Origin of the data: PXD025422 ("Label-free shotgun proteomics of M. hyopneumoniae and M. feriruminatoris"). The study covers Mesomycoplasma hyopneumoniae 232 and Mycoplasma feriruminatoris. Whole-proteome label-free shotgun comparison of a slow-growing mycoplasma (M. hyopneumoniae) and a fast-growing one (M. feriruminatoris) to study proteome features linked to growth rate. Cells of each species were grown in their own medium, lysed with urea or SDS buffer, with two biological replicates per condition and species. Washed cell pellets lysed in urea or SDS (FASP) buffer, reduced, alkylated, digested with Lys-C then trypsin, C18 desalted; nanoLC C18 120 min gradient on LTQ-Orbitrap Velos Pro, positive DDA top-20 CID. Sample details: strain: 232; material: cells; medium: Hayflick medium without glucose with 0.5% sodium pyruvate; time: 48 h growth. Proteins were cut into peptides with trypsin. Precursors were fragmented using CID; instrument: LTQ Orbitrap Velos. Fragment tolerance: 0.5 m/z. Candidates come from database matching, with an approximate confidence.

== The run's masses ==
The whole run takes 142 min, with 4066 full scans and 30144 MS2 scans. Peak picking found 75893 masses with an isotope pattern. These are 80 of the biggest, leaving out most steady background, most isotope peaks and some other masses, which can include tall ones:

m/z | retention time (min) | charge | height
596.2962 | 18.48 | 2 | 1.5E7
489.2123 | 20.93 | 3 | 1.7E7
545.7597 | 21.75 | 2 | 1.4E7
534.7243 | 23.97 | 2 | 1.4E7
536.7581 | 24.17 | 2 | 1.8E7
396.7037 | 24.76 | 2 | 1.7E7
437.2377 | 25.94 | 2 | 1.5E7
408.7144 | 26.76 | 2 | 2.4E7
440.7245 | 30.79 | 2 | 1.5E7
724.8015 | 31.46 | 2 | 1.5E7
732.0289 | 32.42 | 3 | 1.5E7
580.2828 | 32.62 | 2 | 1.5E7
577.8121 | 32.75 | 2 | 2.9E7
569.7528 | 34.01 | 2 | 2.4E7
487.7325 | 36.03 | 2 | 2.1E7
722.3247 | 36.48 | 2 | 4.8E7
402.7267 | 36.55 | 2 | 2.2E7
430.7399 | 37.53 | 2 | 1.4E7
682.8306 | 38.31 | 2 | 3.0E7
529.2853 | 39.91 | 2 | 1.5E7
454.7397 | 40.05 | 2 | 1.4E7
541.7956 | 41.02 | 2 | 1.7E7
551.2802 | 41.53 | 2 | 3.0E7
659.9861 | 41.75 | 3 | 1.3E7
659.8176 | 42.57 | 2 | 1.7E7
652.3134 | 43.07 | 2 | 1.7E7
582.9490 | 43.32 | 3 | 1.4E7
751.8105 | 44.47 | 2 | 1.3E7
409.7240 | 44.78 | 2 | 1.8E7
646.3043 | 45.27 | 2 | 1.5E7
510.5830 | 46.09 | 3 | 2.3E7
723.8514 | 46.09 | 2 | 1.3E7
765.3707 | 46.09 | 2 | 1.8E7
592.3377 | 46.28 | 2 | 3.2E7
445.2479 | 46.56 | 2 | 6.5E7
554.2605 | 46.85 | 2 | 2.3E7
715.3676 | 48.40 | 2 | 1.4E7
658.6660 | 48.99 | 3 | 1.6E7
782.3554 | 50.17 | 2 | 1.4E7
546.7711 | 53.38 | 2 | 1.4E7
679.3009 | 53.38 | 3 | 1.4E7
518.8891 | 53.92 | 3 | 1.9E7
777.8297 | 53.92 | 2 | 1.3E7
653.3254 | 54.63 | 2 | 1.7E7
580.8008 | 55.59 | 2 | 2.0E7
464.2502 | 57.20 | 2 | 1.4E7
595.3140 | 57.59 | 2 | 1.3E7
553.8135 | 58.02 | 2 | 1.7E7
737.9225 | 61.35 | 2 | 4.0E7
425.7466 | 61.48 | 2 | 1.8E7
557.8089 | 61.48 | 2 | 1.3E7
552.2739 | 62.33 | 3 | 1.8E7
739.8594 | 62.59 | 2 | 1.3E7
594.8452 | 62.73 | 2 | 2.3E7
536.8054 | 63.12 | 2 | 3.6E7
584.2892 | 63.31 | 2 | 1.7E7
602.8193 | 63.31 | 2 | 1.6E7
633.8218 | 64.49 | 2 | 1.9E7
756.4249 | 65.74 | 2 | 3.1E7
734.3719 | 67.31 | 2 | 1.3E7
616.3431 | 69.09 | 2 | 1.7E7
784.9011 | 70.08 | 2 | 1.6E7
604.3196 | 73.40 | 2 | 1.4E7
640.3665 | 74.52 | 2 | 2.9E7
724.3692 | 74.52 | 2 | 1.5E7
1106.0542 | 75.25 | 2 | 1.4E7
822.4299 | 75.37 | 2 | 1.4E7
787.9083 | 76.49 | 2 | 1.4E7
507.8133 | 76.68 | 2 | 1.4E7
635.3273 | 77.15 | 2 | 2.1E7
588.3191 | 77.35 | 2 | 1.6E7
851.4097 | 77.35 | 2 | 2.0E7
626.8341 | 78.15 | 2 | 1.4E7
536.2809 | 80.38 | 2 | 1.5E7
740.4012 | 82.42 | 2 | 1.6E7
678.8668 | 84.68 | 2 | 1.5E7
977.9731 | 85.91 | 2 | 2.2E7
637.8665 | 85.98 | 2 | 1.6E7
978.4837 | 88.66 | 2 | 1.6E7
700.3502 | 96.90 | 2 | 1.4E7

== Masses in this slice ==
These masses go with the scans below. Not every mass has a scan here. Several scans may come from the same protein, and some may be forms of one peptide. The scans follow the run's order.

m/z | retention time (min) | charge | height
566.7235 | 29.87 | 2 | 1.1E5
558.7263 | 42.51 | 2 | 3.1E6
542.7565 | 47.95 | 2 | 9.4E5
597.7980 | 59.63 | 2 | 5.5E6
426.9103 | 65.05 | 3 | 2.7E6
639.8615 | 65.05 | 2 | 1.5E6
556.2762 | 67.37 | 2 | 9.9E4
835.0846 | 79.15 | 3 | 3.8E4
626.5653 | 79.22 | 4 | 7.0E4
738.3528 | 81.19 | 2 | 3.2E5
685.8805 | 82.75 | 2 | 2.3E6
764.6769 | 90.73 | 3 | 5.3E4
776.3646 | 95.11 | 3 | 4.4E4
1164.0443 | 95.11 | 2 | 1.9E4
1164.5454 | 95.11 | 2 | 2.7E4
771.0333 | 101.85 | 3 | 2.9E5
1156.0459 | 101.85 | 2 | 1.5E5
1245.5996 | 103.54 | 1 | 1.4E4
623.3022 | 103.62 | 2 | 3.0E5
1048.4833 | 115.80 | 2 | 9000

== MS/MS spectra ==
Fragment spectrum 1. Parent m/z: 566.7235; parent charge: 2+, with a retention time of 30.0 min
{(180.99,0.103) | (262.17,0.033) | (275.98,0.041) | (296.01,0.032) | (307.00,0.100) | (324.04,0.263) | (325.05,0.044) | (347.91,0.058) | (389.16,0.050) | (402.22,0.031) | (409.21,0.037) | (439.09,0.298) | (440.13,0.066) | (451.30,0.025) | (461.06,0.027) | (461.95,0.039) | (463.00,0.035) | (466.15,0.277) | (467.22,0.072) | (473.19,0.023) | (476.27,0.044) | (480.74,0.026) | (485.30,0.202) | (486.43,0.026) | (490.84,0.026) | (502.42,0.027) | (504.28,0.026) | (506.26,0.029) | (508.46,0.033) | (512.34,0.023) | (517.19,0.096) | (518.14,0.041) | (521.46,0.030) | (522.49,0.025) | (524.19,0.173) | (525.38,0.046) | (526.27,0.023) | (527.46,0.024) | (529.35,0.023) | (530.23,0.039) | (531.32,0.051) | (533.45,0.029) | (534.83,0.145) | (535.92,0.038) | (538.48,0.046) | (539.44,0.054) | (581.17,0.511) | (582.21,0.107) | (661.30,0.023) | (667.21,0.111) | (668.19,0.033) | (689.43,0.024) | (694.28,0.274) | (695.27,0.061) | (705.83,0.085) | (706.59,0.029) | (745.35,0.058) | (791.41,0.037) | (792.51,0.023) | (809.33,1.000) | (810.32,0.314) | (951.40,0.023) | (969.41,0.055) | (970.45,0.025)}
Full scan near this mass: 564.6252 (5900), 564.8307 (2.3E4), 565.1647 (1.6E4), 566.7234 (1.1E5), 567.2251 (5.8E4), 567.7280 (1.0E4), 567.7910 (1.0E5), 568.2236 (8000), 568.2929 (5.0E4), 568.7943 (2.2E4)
Ions assigned: 262.17 y2 | 409.21 y3 | 466.15 y4 | 581.17 y5 | 694.28 y6 | 809.33 y7 | 969.41 y8 | 485.30 y8²⁺ | 324.04 b2 | 439.09 b3 | 667.21 b5 | 951.40 y8-H2O | 307.00 b2-NH3 | 296.01 a2 | 524.19 a4 | 440.13 b3 M+1 | 467.22 y4 M+1 | 582.21 y5 M+1 | 668.19 b5 M+1 | 695.27 y6 M+1 | 810.32 y7 M+1 | 970.45 y8 M+1
Possible peptides:
- YC[Carbamidomethyl]DIDGM[Oxidation]SR (99%)
From: Endo-1,4-beta-glucanase (celM, Q601F0, Mesomycoplasma hyopneumoniae)

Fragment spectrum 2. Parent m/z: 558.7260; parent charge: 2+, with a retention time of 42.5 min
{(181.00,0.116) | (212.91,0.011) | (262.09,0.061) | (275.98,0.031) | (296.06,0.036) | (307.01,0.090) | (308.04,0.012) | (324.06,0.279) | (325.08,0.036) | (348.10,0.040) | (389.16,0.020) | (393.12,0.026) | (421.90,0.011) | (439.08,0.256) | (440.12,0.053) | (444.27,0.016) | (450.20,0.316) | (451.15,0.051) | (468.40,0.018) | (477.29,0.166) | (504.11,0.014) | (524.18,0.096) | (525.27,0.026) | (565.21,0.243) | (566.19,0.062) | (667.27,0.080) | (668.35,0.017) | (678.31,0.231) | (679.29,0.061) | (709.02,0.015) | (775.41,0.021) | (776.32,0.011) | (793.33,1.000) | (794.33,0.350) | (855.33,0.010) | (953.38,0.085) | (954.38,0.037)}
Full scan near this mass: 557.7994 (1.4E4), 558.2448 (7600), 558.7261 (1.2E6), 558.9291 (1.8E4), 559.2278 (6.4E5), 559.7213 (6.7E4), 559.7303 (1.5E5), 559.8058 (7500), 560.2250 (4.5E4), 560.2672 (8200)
Relative to scan 1, the neutral mass is about 15.99 Da lighter. Shared peaks include scan 1's b2, b3, b5 and y2. Moved by the same mass: scan 1's y3 to 393.12, y4 to 450.20, y5 to 565.21, y6 to 678.31, y7 to 793.33.
Ions assigned: 262.09 y2 | 393.12 y3 | 450.20 y4 | 565.21 y5 | 678.31 y6 | 793.33 y7 | 953.38 y8 | 477.29 y8²⁺ | 324.06 b2 | 439.08 b3 | 667.27 b5 | 855.33 b7 | 775.41 y7-H2O | 307.01 b2-NH3 | 296.06 a2 | 524.18 a4 | 440.12 b3 M+1 | 451.15 y4 M+1 | 566.19 y5 M+1 | 668.35 b5 M+1 | 679.29 y6 M+1 | 794.33 y7 M+1 | 954.38 y8 M+1
Possible peptides:
- YC[Carbamidomethyl]DIDGMSR (99%)
From: Endo-1,4-beta-glucanase (celM, Q601F0, Mesomycoplasma hyopneumoniae)

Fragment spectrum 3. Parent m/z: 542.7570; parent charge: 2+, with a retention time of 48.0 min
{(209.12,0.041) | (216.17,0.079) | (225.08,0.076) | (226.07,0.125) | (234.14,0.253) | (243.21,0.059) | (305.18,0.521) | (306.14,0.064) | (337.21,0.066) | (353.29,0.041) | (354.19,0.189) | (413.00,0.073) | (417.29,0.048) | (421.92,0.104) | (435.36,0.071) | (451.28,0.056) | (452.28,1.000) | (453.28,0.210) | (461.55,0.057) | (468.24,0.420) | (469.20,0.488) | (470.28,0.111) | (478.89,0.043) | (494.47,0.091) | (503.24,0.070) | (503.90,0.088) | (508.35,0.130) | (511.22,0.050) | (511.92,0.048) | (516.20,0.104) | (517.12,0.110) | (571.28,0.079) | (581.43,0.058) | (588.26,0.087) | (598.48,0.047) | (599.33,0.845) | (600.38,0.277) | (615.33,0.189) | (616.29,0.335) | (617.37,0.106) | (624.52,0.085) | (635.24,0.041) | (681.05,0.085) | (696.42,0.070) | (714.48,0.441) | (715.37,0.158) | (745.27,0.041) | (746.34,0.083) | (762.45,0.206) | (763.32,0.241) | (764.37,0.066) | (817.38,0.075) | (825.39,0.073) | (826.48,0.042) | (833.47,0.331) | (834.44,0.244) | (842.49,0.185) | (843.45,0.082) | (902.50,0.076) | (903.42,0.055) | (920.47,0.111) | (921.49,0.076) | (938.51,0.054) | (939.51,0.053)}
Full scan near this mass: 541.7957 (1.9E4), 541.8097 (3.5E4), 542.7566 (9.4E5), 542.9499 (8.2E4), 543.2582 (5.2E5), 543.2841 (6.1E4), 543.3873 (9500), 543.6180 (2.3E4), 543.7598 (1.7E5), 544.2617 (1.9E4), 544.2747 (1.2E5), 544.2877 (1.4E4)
Ions assigned: 234.14 y2 | 305.18 y3 | 452.28 y4 | 599.33 y5 | 714.48 y6 | 842.49 y7 | 421.92 y7²⁺ | 478.89 y8²⁺ | 243.21 b2 | 216.17 y2-H2O | 581.43 y5-H2O | 696.42 y6-H2O | 825.39 y7-NH3 | 225.08 b2-H2O | 226.07 b2-NH3 | 353.29 b3-H2O | 354.19 b3-NH3 | 468.24 b4-H2O | 469.20 b4-NH3 | 615.33 b5-H2O | 616.29 b5-NH3 | 763.32 b6-NH3 | 833.47 b7-H2O | 920.47 b8-H2O | 453.28 y4 M+1 | 470.28 b4-NH3 M+1 | 600.38 y5 M+1 | 617.37 b5-NH3 M+1 | 715.37 y6 M+1 | 764.37 b6-NH3 M+1 | 826.48 y7-NH3 M+1 | 843.45 y7 M+1
Possible peptides:
- QNQDFFASK (99%)
From: Endo-1,4-beta-glucanase (celM, Q601F0, Mesomycoplasma hyopneumoniae)

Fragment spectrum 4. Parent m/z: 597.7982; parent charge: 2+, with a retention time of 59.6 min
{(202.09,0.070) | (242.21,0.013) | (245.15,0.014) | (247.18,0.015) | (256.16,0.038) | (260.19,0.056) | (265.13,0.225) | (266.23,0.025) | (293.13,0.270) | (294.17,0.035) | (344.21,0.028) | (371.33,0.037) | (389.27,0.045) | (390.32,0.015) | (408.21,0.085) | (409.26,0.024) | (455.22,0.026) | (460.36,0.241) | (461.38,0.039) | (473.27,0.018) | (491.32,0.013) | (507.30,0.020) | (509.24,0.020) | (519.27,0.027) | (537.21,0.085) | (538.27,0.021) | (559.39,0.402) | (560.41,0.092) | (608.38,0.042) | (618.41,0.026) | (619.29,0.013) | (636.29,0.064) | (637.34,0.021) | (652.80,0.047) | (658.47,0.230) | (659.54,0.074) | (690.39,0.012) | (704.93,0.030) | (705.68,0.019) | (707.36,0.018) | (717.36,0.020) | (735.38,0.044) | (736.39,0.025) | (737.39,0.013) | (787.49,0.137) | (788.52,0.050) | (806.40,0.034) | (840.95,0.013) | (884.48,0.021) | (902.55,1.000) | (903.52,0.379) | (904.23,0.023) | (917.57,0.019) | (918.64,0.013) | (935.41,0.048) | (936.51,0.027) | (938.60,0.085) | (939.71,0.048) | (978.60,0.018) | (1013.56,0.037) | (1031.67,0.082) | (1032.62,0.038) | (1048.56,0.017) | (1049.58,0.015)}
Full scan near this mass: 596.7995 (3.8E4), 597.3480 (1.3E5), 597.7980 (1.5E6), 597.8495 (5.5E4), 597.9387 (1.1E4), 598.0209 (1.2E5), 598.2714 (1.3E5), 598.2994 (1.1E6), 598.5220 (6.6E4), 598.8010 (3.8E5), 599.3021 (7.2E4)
Ions assigned: 260.19 y2 | 389.27 y3 | 460.36 y4 | 559.39 y5 | 658.47 y6 | 787.49 y7 | 902.55 y8 | 1031.67 y9 | 293.13 b2 | 408.21 b3 | 537.21 b4 | 636.29 b5 | 735.38 b6 | 806.40 b7 | 935.41 b8 | 1048.56 b9 | 371.33 y3-H2O | 884.48 y8-H2O | 1013.56 y9-H2O | 519.27 b4-H2O | 618.41 b5-H2O | 717.36 b6-H2O | 265.13 a2 | 509.24 a4 | 608.38 a5 | 409.26 b3 M+1 | 461.38 y4 M+1 | 538.27 b4 M+1 | 560.41 y5 M+1 | 619.29 b5-H2O M+1 | 637.34 b5 M+1 | 659.54 y6 M+1 | 736.39 b6 M+1 | 903.52 y8 M+1 | 936.51 b8 M+1 | 1032.62 y9 M+1 | 1049.58 b9 M+1
Possible peptides:
- YEDEVVAELK (99%)
From: Endo-1,4-beta-glucanase (celM, Q601F0, Mesomycoplasma hyopneumoniae)

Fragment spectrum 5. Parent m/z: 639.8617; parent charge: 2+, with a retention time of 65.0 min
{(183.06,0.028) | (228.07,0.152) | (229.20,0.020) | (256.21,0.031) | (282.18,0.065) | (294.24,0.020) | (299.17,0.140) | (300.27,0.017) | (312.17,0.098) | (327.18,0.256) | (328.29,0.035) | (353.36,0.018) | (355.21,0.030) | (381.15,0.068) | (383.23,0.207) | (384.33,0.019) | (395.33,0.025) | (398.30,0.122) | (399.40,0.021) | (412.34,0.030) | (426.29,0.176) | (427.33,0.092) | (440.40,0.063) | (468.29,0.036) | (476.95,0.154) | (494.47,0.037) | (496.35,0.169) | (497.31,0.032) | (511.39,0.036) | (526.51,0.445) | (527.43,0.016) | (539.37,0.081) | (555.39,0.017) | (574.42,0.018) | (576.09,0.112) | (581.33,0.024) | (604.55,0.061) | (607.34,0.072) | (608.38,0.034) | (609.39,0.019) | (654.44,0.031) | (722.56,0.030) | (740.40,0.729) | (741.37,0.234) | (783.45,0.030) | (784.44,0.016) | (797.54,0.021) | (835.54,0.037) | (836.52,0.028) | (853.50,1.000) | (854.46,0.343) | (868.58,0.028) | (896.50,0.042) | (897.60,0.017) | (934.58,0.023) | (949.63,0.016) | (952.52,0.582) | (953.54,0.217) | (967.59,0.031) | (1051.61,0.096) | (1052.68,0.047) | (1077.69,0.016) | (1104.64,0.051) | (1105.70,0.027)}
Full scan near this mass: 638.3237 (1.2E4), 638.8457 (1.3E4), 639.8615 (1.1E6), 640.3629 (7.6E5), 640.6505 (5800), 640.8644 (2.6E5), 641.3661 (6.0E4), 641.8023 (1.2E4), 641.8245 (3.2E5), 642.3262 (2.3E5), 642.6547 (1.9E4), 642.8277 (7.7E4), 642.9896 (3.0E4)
Ions assigned: 312.17 y2 | 383.23 y3 | 496.35 y4 | 740.40 y6 | 853.50 y7 | 952.52 y8 | 476.95 y8²⁺ | 1051.61 y9 | 526.51 y9²⁺ | 576.09 y10²⁺ | 604.55 y11²⁺ | 228.07 b3 | 327.18 b4 | 426.29 b5 | 539.37 b6 | 654.44 b7 | 783.45 b8 | 896.50 b9 | 967.59 b10 | 1104.64 b11 | 294.24 y2-H2O | 607.34 y5-H2O | 835.54 y7-H2O | 934.58 y8-H2O | 949.63 b10-H2O | 299.17 a4 | 398.30 a5 | 511.39 a6 | 868.58 a9 | 384.33 y3 M+1 | 497.31 y4 M+1 | 741.37 y6 M+1 | 784.44 b8 M+1 | 854.46 y7 M+1 | 897.60 b9 M+1 | 953.54 y8 M+1 | 1052.68 y9 M+1 | 1105.70 b11 M+1
Possible peptides:
- AGVVVIDELAHR (99%)
From: Endo-1,4-beta-glucanase (celM, Q601F0, Mesomycoplasma hyopneumoniae)

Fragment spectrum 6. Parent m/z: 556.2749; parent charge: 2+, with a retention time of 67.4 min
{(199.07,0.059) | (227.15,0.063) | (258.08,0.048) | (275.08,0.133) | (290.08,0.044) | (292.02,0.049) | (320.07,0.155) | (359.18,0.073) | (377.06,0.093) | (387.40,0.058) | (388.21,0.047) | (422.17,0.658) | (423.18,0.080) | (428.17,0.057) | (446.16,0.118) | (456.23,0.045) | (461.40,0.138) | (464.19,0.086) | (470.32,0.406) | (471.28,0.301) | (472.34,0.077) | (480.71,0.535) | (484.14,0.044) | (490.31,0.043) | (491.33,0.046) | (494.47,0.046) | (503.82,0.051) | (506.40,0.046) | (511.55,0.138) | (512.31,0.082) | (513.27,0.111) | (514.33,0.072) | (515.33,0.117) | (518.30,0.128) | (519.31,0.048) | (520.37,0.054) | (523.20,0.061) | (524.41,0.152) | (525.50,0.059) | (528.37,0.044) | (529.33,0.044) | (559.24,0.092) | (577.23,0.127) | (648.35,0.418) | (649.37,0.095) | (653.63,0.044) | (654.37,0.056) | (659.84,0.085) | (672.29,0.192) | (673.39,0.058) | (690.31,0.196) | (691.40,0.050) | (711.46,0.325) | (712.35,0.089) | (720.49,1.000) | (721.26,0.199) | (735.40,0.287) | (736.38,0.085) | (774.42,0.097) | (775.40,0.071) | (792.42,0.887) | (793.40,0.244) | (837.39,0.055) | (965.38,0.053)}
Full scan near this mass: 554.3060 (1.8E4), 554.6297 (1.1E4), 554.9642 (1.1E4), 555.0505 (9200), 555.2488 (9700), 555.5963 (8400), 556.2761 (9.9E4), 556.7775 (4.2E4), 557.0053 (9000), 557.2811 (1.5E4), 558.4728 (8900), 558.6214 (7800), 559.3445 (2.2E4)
Ions assigned: 275.08 y2 | 422.17 y3 | 648.35 y5 | 735.40 y6 | 792.42 y7 | 470.32 y8²⁺ | 320.07 b3 | 377.06 b4 | 464.19 b5 | 577.23 b6 | 690.31 b7 | 837.39 b8 | 965.38 b9 | 258.08 y2-NH3 | 518.30 y4-NH3 | 774.42 y7-H2O | 461.40 y8-H2O²⁺ | 446.16 b5-H2O | 559.24 b6-H2O | 672.29 b7-H2O | 292.02 a3 | 423.18 y3 M+1 | 519.31 y4-NH3 M+1 | 649.37 y5 M+1 | 673.39 b7-H2O M+1 | 691.40 b7 M+1 | 736.38 y6 M+1 | 793.40 y7 M+1
Possible peptides:
- DGFGSLIM[Oxidation]QK (99%)
From: Endo-1,4-beta-glucanase (celM, Q601F0, Mesomycoplasma hyopneumoniae)

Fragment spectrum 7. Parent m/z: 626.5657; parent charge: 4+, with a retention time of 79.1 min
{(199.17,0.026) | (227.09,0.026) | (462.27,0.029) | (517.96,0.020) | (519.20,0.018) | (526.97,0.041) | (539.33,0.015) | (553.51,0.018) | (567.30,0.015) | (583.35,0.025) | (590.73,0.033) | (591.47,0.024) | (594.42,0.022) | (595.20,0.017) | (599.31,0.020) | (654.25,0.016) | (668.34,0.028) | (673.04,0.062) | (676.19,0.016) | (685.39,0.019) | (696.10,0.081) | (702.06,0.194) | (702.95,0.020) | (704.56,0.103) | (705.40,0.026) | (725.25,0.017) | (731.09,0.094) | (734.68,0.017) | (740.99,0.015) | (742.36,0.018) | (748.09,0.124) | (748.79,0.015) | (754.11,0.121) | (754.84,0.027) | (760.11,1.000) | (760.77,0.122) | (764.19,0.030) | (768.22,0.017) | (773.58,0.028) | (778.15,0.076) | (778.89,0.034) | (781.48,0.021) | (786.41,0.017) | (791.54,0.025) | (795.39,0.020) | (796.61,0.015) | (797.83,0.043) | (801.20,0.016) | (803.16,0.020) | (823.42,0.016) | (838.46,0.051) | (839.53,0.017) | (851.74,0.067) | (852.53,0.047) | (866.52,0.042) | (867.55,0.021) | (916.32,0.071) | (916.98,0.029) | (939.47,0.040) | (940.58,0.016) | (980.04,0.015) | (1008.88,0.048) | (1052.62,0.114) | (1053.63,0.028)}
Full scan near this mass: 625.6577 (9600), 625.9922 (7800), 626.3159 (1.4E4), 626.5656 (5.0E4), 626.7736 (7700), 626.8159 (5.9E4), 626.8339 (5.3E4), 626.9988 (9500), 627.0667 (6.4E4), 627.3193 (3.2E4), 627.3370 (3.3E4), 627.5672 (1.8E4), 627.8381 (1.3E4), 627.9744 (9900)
Ions assigned: 704.56 y13²⁺ | 778.15 y14²⁺ | 702.06 y19³⁺ | 731.09 y20³⁺ | 227.09 b2 | 668.34 y5-NH3 | 781.48 y6-NH3 | 199.17 a2 | 754.11 y21-H2O³⁺ or y21-NH3³⁺
Possible peptides:
- LISSSGQEFFGVAGHTSIHIMER (99%)
From: Endo-1,4-beta-glucanase (celM, Q601F0, Mesomycoplasma hyopneumoniae)

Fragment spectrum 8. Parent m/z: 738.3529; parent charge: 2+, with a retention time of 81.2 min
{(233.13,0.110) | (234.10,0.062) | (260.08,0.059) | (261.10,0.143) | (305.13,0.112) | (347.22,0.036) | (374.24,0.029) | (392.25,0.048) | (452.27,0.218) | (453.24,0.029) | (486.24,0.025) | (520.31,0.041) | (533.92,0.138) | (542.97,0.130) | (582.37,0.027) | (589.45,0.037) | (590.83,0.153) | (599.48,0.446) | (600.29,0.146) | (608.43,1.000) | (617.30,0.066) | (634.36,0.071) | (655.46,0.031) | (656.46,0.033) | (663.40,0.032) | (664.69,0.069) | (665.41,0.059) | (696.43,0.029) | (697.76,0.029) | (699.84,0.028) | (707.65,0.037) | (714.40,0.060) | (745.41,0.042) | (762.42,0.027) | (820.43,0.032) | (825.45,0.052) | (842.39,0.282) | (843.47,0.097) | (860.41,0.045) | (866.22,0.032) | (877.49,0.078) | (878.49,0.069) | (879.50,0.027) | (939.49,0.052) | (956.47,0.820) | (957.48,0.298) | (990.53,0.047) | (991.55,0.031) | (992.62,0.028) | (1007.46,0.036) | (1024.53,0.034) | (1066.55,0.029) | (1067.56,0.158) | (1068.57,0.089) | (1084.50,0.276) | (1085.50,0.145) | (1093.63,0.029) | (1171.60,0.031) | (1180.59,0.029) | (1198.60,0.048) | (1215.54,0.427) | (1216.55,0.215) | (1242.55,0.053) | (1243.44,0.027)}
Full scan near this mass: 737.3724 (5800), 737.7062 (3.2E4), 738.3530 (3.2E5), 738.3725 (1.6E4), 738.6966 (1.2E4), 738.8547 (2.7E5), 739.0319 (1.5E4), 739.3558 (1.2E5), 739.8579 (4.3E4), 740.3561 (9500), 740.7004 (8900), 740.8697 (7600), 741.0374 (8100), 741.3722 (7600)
Relative to scan 3, the neutral mass is about 391.19 Da heavier. Recurring here: scan 3's y3, y4, y6 and y7. Moved by the same mass: scan 3's b2 to 634.36 (b5 here).
Ions assigned: 305.13 y3 | 452.27 y4 | 714.40 y6 | 842.39 y7 | 956.47 y8 | 1084.50 y9 | 542.97 y9²⁺ | 1215.54 y10 | 608.43 y10²⁺ | 261.10 b2 | 392.25 b3 | 520.31 b4 | 634.36 b5 | 762.42 b6 | 877.49 b7 | 1024.53 b8 | 1171.60 b9 | 1242.55 b10 | 582.37 y5-NH3 | 696.43 y6-H2O | 825.45 y7-NH3 | 939.49 y8-NH3 | 1066.55 y9-H2O | 1067.56 y9-NH3 | 533.92 y9-H2O²⁺ | 1198.60 y10-NH3 | 374.24 b3-H2O | 617.30 b5-NH3 | 745.41 b6-NH3 | 860.41 b7-NH3 | 1007.46 b8-NH3 | 233.13 a2 | 599.48 y5 or y10-H2O²⁺ | 453.24 y4 M+1 | 843.47 y7 M+1 | 957.48 y8 M+1 | 1068.57 y9-NH3 M+1 | 1085.50 y9 M+1 | 1216.55 y10 M+1 | 1243.44 b10 M+1
Possible peptides:
- FLMQNQDFFASK (99%)
From: Endo-1,4-beta-glucanase (celM, Q601F0, Mesomycoplasma hyopneumoniae)

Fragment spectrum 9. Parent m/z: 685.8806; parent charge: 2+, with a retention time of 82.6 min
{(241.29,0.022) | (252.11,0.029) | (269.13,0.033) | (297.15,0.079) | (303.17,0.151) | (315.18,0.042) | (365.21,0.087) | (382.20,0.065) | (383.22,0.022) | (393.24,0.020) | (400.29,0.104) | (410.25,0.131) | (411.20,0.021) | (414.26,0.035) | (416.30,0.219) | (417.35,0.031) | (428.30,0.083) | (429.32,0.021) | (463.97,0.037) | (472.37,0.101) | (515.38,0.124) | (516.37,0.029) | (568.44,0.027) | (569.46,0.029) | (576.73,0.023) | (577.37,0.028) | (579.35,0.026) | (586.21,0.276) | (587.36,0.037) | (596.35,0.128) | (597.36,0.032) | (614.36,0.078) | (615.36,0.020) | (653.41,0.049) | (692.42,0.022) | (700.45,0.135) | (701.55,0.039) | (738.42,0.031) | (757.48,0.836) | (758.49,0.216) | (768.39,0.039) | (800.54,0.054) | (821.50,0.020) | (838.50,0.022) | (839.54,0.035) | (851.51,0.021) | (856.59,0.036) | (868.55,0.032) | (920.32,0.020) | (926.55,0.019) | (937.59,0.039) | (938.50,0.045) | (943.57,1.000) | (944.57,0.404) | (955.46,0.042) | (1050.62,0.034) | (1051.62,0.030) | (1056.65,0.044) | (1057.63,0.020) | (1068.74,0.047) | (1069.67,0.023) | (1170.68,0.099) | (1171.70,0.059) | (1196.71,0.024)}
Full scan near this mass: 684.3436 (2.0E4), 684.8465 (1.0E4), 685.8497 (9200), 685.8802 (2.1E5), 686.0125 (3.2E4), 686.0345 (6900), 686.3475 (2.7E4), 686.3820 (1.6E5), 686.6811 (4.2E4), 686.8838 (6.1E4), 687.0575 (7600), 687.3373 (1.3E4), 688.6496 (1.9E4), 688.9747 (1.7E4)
Ions assigned: 303.17 y3 | 416.30 y4 | 515.38 y5 | 700.45 y7 | 757.48 y8 | 943.57 y9 | 472.37 y9²⁺ | 1056.65 y10 | 1170.68 y12 | 315.18 b4 | 428.30 b5 | 614.36 b6 | 856.59 b9 | 955.46 b10 | 1068.74 b11 | 1196.71 b13 | 568.44 y6-H2O | 569.46 y6-NH3 | 926.55 y9-NH3 | 297.15 b4-H2O | 410.25 b5-H2O | 596.35 b6-H2O | 653.41 b7-H2O | 768.39 b8-NH3 | 838.50 b9-H2O | 839.54 b9-NH3 | 937.59 b10-H2O | 938.50 b10-NH3 | 1050.62 b11-H2O | 400.29 a5 | 411.20 b5-H2O M+1 | 417.35 y4 M+1 | 429.32 b5 M+1 | 516.37 y5 M+1 | 615.36 b6 M+1 | 701.55 y7 M+1 | 758.49 y8 M+1 | 944.57 y9 M+1 | 1057.63 y10 M+1 | 1069.67 b11 M+1 | 1171.70 y12 M+1
Possible peptides:
- SIGGIWGNAVIGAR (99%)
From: Endo-1,4-beta-glucanase (celM, Q601F0, Mesomycoplasma hyopneumoniae)

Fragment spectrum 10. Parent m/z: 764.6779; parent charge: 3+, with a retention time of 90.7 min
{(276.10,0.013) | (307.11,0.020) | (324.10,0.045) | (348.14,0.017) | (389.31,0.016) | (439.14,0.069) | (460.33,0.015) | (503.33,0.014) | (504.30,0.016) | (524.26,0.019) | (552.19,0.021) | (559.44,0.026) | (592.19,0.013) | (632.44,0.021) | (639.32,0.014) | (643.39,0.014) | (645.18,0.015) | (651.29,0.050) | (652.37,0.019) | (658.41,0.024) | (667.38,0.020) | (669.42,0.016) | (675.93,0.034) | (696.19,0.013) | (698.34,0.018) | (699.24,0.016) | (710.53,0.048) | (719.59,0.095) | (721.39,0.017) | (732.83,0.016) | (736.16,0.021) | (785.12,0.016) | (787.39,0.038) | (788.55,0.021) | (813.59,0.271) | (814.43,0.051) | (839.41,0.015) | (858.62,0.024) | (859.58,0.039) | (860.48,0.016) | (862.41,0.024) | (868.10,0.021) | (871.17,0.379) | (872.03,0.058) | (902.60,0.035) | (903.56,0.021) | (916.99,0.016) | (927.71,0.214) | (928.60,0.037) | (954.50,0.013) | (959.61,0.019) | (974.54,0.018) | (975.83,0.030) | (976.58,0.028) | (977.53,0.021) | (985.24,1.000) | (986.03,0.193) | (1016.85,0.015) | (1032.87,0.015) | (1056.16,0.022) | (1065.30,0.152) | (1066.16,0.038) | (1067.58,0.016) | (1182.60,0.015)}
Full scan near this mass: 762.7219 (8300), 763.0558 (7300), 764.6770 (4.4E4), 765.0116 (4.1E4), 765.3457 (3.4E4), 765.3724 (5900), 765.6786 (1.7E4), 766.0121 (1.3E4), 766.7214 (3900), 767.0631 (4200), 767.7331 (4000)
Against scan 4, this peptide measures about 1097.43 Da heavier. Shared peaks include that scan's y5, y6, y7 and y8.
Ions assigned: 559.44 y5 | 658.41 y6 | 787.39 y7 | 902.60 y8 | 675.93 y11²⁺ | 719.59 y12²⁺ | 813.59 y14²⁺ | 871.17 y15²⁺ | 927.71 y16²⁺ | 985.24 y17²⁺ | 1065.30 y18²⁺ | 324.10 b2 | 439.14 b3 | 552.19 b4 | 1056.16 y18-H2O²⁺ | 788.55 y7 M+1 | 903.56 y8 M+1
Possible peptides:
- YC[Carbamidomethyl]DIDGMSRYEDEVVAELK (99%)
From: Endo-1,4-beta-glucanase (celM, Q601F0, Mesomycoplasma hyopneumoniae)

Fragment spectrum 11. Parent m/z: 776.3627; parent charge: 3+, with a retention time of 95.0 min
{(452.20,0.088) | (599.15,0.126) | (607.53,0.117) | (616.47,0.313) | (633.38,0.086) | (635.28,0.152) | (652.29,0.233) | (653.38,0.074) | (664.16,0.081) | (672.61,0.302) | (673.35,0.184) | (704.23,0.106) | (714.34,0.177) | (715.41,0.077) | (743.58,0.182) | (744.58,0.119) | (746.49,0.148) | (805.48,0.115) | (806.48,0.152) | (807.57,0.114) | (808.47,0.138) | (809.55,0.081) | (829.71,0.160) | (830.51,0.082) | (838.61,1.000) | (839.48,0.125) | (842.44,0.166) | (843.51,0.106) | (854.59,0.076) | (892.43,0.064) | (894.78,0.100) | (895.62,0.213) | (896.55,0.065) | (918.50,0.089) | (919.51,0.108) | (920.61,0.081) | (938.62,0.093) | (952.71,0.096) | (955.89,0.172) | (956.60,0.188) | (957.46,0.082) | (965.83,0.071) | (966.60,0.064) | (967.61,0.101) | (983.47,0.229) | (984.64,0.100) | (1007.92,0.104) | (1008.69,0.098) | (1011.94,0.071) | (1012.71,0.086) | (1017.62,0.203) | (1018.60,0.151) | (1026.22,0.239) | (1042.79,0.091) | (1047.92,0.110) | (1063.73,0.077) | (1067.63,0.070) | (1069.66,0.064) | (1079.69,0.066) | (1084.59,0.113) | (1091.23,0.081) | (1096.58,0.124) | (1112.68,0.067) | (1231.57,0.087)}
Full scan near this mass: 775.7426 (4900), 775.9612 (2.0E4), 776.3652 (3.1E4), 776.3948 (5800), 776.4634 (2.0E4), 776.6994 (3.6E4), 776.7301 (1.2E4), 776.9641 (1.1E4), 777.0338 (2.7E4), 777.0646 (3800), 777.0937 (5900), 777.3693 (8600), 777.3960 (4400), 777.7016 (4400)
Relative to scan 8, the neutral mass is about 851.38 Da heavier. Recurring here: scan 8's y4, y6, y7, y8 and y9.
Ions assigned: 452.20 y4 | 714.34 y6 | 842.44 y7 | 956.60 y8 | 1084.59 y9 | 1231.57 y10 | 616.47 y10²⁺ | 672.61 y11²⁺ | 746.49 y12²⁺ | 838.61 y14²⁺ | 895.62 y15²⁺ | 952.71 y16²⁺ | 1026.22 y17²⁺ | 652.29 b5 | 983.47 b8 | 1096.58 b9 | 743.58 b12²⁺ | 938.62 b15²⁺ | 1011.94 b16²⁺ | 1091.23 b18²⁺ | 635.28 b5-NH3 | 653.38 b5 M+1 | 715.41 y6 M+1 | 843.51 y7 M+1 | 957.46 y8 M+1 | 984.64 b8 M+1
Possible peptides:
- IYFNNPSFLM[Oxidation]QNQDFFASK (99%)
From: Endo-1,4-beta-glucanase (celM, Q601F0, Mesomycoplasma hyopneumoniae)

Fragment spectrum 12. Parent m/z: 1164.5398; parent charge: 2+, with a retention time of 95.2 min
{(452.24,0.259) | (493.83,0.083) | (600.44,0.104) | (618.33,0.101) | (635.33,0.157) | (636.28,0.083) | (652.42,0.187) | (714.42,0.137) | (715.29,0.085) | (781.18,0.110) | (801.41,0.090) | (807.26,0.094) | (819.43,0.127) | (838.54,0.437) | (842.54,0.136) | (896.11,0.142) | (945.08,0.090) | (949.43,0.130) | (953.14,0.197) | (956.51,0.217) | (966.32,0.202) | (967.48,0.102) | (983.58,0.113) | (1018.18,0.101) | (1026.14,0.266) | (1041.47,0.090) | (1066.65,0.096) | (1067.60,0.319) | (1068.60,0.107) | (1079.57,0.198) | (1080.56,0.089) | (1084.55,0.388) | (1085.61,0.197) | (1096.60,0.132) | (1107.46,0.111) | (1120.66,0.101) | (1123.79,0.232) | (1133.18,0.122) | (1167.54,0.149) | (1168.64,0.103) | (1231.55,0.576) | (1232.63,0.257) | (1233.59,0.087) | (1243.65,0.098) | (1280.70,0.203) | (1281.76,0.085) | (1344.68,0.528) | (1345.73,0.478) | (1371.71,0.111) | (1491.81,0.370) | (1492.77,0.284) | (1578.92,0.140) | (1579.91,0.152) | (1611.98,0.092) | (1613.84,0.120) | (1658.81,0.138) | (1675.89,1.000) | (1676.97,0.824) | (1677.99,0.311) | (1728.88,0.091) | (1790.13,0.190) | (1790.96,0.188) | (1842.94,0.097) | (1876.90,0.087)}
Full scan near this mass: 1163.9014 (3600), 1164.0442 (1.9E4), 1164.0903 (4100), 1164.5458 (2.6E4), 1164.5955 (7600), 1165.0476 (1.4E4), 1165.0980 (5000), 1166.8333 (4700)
Ions assigned: 452.24 y4 | 714.42 y6 | 842.54 y7 | 956.51 y8 | 1084.55 y9 | 1231.55 y10 | 1344.68 y11 | 1491.81 y12 | 1578.92 y13 | 1675.89 y14 | 838.54 y14²⁺ | 1026.14 y17²⁺ | 1107.46 y18²⁺ | 652.42 b5 | 983.58 b8 | 1096.60 b9 | 1243.65 b10 | 1371.71 b11 | 1613.84 b13 | 1728.88 b14 | 1066.65 y9-H2O | 1067.60 y9-NH3 | 1658.81 y14-NH3 | 635.33 b5-NH3 | 819.43 b7-NH3 | 966.32 b8-NH3 | 1079.57 b9-NH3 | 636.28 b5-NH3 M+1 | 967.48 b8-NH3 M+1 | 1068.60 y9-NH3 M+1 | 1080.56 b9-NH3 M+1 | 1085.61 y9 M+1 | 1232.63 y10 M+1 | 1345.73 y11 M+1 | 1492.77 y12 M+1 | 1579.91 y13 M+1 | 1676.97 y14 M+1
Possible peptides:
- IYFNNPSFLM[Oxidation]QNQDFFASK picked at isotope +1 (99%)
From: Endo-1,4-beta-glucanase (celM, Q601F0, Mesomycoplasma hyopneumoniae)

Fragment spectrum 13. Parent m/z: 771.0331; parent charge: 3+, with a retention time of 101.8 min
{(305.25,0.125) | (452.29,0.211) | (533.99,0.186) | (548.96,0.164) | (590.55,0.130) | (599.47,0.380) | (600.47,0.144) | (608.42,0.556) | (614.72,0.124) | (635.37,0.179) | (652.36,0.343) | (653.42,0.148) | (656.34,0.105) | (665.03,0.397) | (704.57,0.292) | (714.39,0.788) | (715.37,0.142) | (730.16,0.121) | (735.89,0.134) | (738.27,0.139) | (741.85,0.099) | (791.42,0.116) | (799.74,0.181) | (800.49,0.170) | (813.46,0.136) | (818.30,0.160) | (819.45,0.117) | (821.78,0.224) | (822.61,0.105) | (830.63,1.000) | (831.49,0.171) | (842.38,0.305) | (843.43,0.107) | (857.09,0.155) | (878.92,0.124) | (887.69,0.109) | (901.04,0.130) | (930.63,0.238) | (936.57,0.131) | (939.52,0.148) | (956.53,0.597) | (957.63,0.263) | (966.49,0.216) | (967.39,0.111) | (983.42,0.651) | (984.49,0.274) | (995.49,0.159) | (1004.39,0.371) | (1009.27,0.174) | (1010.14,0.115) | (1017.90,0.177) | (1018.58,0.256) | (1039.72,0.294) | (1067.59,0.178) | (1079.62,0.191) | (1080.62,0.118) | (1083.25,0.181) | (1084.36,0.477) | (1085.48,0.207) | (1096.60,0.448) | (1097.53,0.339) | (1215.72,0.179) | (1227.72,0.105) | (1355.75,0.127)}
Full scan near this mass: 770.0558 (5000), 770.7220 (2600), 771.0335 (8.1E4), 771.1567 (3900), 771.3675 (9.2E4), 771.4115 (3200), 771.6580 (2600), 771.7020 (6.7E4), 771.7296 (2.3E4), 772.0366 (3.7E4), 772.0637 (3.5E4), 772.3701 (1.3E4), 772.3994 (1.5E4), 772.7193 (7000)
Compared with scan 11, this peptide measures about 15.99 Da lighter. The peaks in common include that scan's b5, b8, b9, y4, y6, y7 and y8. Moved by the same mass, divided by the ion's charge: scan 11's b15²⁺ to 930.63, b16²⁺ to 1004.39, b18²⁺ to 1083.25, y10 to 1215.72, y10²⁺ to 608.42.
Ions assigned: 305.25 y3 | 452.29 y4 | 599.47 y5 | 714.39 y6 | 842.38 y7 | 956.53 y8 | 1215.72 y10 | 608.42 y10²⁺ | 665.03 y11²⁺ | 738.27 y12²⁺ | 830.63 y14²⁺ | 887.69 y15²⁺ | 1017.90 y17²⁺ | 652.36 b5 | 983.42 b8 | 1096.60 b9 | 548.96 b9²⁺ | 1227.72 b10 | 1355.75 b11 | 799.74 b13²⁺ | 857.09 b14²⁺ | 930.63 b15²⁺ | 1004.39 b16²⁺ | 1039.72 b17²⁺ | 1083.25 b18²⁺ | 635.37 b5-NH3 | 966.49 b8-NH3 | 600.47 y5 M+1 | 653.42 b5 M+1 | 715.37 y6 M+1 | 843.43 y7 M+1 | 957.63 y8 M+1 | 967.39 b8-NH3 M+1 | 984.49 b8 M+1 | 1097.53 b9 M+1
Possible peptides:
- IYFNNPSFLMQNQDFFASK (99%)
From: Endo-1,4-beta-glucanase (celM, Q601F0, Mesomycoplasma hyopneumoniae)

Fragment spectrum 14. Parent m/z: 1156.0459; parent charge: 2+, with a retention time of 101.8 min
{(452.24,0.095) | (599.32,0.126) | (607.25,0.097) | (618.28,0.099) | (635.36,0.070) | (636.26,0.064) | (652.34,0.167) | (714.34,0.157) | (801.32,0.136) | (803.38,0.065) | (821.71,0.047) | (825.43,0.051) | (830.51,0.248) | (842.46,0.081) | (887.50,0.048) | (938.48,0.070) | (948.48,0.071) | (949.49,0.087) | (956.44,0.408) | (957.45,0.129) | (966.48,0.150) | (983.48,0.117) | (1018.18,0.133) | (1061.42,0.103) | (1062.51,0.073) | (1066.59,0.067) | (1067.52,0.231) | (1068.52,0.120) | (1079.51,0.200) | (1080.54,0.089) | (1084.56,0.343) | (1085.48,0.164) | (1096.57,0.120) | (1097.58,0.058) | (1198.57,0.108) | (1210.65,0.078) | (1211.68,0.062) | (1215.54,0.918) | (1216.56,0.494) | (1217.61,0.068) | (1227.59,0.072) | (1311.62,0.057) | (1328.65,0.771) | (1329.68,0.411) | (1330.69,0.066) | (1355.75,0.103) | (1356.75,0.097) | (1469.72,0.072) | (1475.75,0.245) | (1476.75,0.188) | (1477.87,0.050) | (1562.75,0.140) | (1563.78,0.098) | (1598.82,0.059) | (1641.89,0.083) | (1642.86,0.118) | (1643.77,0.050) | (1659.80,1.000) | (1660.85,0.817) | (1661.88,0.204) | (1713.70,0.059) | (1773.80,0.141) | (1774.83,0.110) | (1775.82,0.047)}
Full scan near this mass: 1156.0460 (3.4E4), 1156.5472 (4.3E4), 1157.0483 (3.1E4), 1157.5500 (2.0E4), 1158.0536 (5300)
The same neutral mass as scan 13, at another charge and at about the same time. The peaks in common include that scan's y5, y6, y7, y8, y10, y14²⁺, y15²⁺ and y17²⁺.
Ions assigned: 452.24 y4 | 599.32 y5 | 714.34 y6 | 842.46 y7 | 956.44 y8 | 1084.56 y9 | 1215.54 y10 | 1328.65 y11 | 1475.75 y12 | 1562.75 y13 | 1659.80 y14 | 830.51 y14²⁺ | 1773.80 y15 | 887.50 y15²⁺ | 1018.18 y17²⁺ | 652.34 b5 | 983.48 b8 | 1096.57 b9 | 1227.59 b10 | 1355.75 b11 | 1469.72 b12 | 825.43 y7-NH3 | 938.48 y8-H2O | 1066.59 y9-H2O | 1067.52 y9-NH3 | 1198.57 y10-NH3 | 1311.62 y11-NH3 | 1642.86 y14-NH3 | 635.36 b5-NH3 | 966.48 b8-NH3 | 1079.51 b9-NH3 | 1210.65 b10-NH3 | 957.45 y8 M+1 | 1068.52 y9-NH3 M+1 | 1080.54 b9-NH3 M+1 | 1085.48 y9 M+1 | 1097.58 b9 M+1 | 1211.68 b10-NH3 M+1 | 1216.56 y10 M+1 | 1329.68 y11 M+1 | 1356.75 b11 M+1 | 1476.75 y12 M+1 | 1563.78 y13 M+1 | 1643.77 y14-NH3 M+1 | 1660.85 y14 M+1 | 1774.83 y15 M+1
Possible peptides:
- IYFNNPSFLMQNQDFFASK (99%)
From: Endo-1,4-beta-glucanase (celM, Q601F0, Mesomycoplasma hyopneumoniae)

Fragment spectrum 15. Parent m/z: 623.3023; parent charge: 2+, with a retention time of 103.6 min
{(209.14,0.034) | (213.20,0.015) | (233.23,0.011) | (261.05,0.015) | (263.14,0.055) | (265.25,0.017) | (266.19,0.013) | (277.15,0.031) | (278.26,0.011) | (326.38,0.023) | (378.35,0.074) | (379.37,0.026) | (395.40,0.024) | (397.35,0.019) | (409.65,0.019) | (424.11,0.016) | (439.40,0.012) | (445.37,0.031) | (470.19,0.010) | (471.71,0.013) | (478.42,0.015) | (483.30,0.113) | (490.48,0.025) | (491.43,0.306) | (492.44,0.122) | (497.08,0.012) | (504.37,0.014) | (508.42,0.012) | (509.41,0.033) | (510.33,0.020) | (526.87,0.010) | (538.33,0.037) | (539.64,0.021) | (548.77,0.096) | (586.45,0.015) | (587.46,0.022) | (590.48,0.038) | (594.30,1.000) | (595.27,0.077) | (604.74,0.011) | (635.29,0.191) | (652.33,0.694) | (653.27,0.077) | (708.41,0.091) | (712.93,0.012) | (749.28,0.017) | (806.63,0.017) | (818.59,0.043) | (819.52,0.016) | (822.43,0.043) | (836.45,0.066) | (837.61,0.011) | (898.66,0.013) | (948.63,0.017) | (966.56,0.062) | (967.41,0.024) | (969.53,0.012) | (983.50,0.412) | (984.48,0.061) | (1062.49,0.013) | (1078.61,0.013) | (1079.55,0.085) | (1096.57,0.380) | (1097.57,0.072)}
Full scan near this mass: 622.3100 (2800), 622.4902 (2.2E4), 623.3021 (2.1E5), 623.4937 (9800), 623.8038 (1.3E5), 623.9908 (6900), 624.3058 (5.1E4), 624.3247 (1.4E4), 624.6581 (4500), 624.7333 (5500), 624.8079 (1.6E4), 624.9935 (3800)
Compared with scan 14, the neutral mass is about 1065.49 Da lighter. The peaks in common include scan 14's b5, b8 and b9. Shifted by that mass: scan 14's y11 to 263.14 (y2 here), y14 to 594.30 (y5 here), y15 to 708.41 (y6 here).
Ions assigned: 263.14 y2 | 594.30 y5 | 708.41 y6 | 822.43 y7 | 277.15 b2 | 538.33 b4 | 652.33 b5 | 836.45 b7 | 983.50 b8 | 1096.57 b9 | 635.29 b5-NH3 | 966.56 b8-NH3 | 1079.55 b9-NH3 | 595.27 y5 M+1 | 653.27 b5 M+1 | 837.61 b7 M+1 | 967.41 b8-NH3 M+1 | 984.48 b8 M+1 | 1097.57 b9 M+1
Possible peptides:
- IYFNNPSFLM (99%)
From: Endo-1,4-beta-glucanase (celM, Q601F0, Mesomycoplasma hyopneumoniae)

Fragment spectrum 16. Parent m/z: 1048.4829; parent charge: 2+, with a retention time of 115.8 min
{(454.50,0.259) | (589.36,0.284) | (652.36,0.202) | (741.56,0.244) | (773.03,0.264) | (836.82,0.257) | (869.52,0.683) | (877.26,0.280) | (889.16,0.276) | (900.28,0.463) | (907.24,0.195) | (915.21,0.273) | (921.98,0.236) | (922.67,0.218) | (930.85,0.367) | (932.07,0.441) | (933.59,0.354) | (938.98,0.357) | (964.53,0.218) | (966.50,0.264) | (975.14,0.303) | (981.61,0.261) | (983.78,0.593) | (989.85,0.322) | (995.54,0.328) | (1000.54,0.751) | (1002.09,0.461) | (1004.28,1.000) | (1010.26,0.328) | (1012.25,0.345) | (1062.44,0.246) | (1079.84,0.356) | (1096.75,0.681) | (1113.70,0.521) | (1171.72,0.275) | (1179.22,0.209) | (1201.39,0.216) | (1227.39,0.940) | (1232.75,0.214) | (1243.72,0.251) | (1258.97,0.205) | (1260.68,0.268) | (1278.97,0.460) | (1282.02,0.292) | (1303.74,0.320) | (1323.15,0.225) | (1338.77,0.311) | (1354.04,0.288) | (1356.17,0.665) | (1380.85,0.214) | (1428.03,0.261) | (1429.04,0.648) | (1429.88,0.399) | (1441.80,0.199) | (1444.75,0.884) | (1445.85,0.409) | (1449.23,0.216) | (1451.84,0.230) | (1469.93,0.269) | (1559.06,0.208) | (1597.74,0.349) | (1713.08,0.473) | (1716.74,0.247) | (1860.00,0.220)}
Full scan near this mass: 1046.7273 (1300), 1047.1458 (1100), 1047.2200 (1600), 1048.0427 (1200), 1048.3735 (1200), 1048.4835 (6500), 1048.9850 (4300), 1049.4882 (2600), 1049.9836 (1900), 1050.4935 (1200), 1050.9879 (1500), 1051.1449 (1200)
Against scan 14, this peptide measures about 215.13 Da lighter. Recurring here: scan 14's b5, b8, b9 and b12. Moved by the same mass: scan 14's y8 to 741.56 (y6 here), y9 to 869.52 (y7 here), y10 to 1000.54 (y8 here), y11 to 1113.70 (y9 here), y12 to 1260.68 (y10 here).
Ions assigned: 741.56 y6 | 869.52 y7 | 1000.54 y8 | 1113.70 y9 | 1260.68 y10 | 1444.75 y12 | 1559.06 y13 | 652.36 b5 | 983.78 b8 | 1096.75 b9 | 1469.93 b12 | 1597.74 b13 | 1713.08 b14 | 1860.00 b15 | 1243.72 y10-NH3 | 966.50 b8-NH3 | 1451.84 b12-H2O | 1441.80 a12 | 1445.85 y12 M+1
Possible peptides:
- IYFNNPSFLMQNQDFFA (99%)
From: Endo-1,4-beta-glucanase (celM, Q601F0, Mesomycoplasma hyopneumoniae)

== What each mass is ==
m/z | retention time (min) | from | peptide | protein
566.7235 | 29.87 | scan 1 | YC[Carbamidomethyl]DIDGM[Oxidation]SR | celM
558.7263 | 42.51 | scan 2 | YC[Carbamidomethyl]DIDGMSR | celM
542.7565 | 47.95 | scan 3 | QNQDFFASK | celM
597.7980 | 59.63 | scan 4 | YEDEVVAELK | celM
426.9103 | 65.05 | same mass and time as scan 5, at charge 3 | AGVVVIDELAHR | celM
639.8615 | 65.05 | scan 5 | AGVVVIDELAHR | celM
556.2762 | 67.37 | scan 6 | DGFGSLIM[Oxidation]QK | celM
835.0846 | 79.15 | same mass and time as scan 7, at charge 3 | LISSSGQEFFGVAGHTSIHIMER | celM
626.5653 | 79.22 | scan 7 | LISSSGQEFFGVAGHTSIHIMER | celM
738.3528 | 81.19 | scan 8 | FLMQNQDFFASK | celM
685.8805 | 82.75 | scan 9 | SIGGIWGNAVIGAR | celM
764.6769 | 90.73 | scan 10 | YC[Carbamidomethyl]DIDGMSRYEDEVVAELK | celM
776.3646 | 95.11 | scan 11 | IYFNNPSFLM[Oxidation]QNQDFFASK | celM
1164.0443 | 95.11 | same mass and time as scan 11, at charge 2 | IYFNNPSFLM[Oxidation]QNQDFFASK | celM
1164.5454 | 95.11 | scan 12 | IYFNNPSFLM[Oxidation]QNQDFFASK picked at isotope +1 | celM
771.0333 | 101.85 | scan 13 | IYFNNPSFLMQNQDFFASK | celM
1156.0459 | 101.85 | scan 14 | IYFNNPSFLMQNQDFFASK | celM
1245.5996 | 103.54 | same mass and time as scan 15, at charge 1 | IYFNNPSFLM | celM
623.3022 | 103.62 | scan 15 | IYFNNPSFLM | celM
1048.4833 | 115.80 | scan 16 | IYFNNPSFLMQNQDFFA | celM

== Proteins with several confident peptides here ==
- Scans 1, 2, 3, 4, 5, 6, 7, 8, 9, 10, 11, 12, 13, 14, 15 and 16: 12 peptides of Endo-1,4-beta-glucanase (celM, Q601F0, Mesomycoplasma hyopneumoniae). These scans cover residues 10-28, 41-50, 85-98, 101-123, 158-176 and 182-193 of its 356 residues.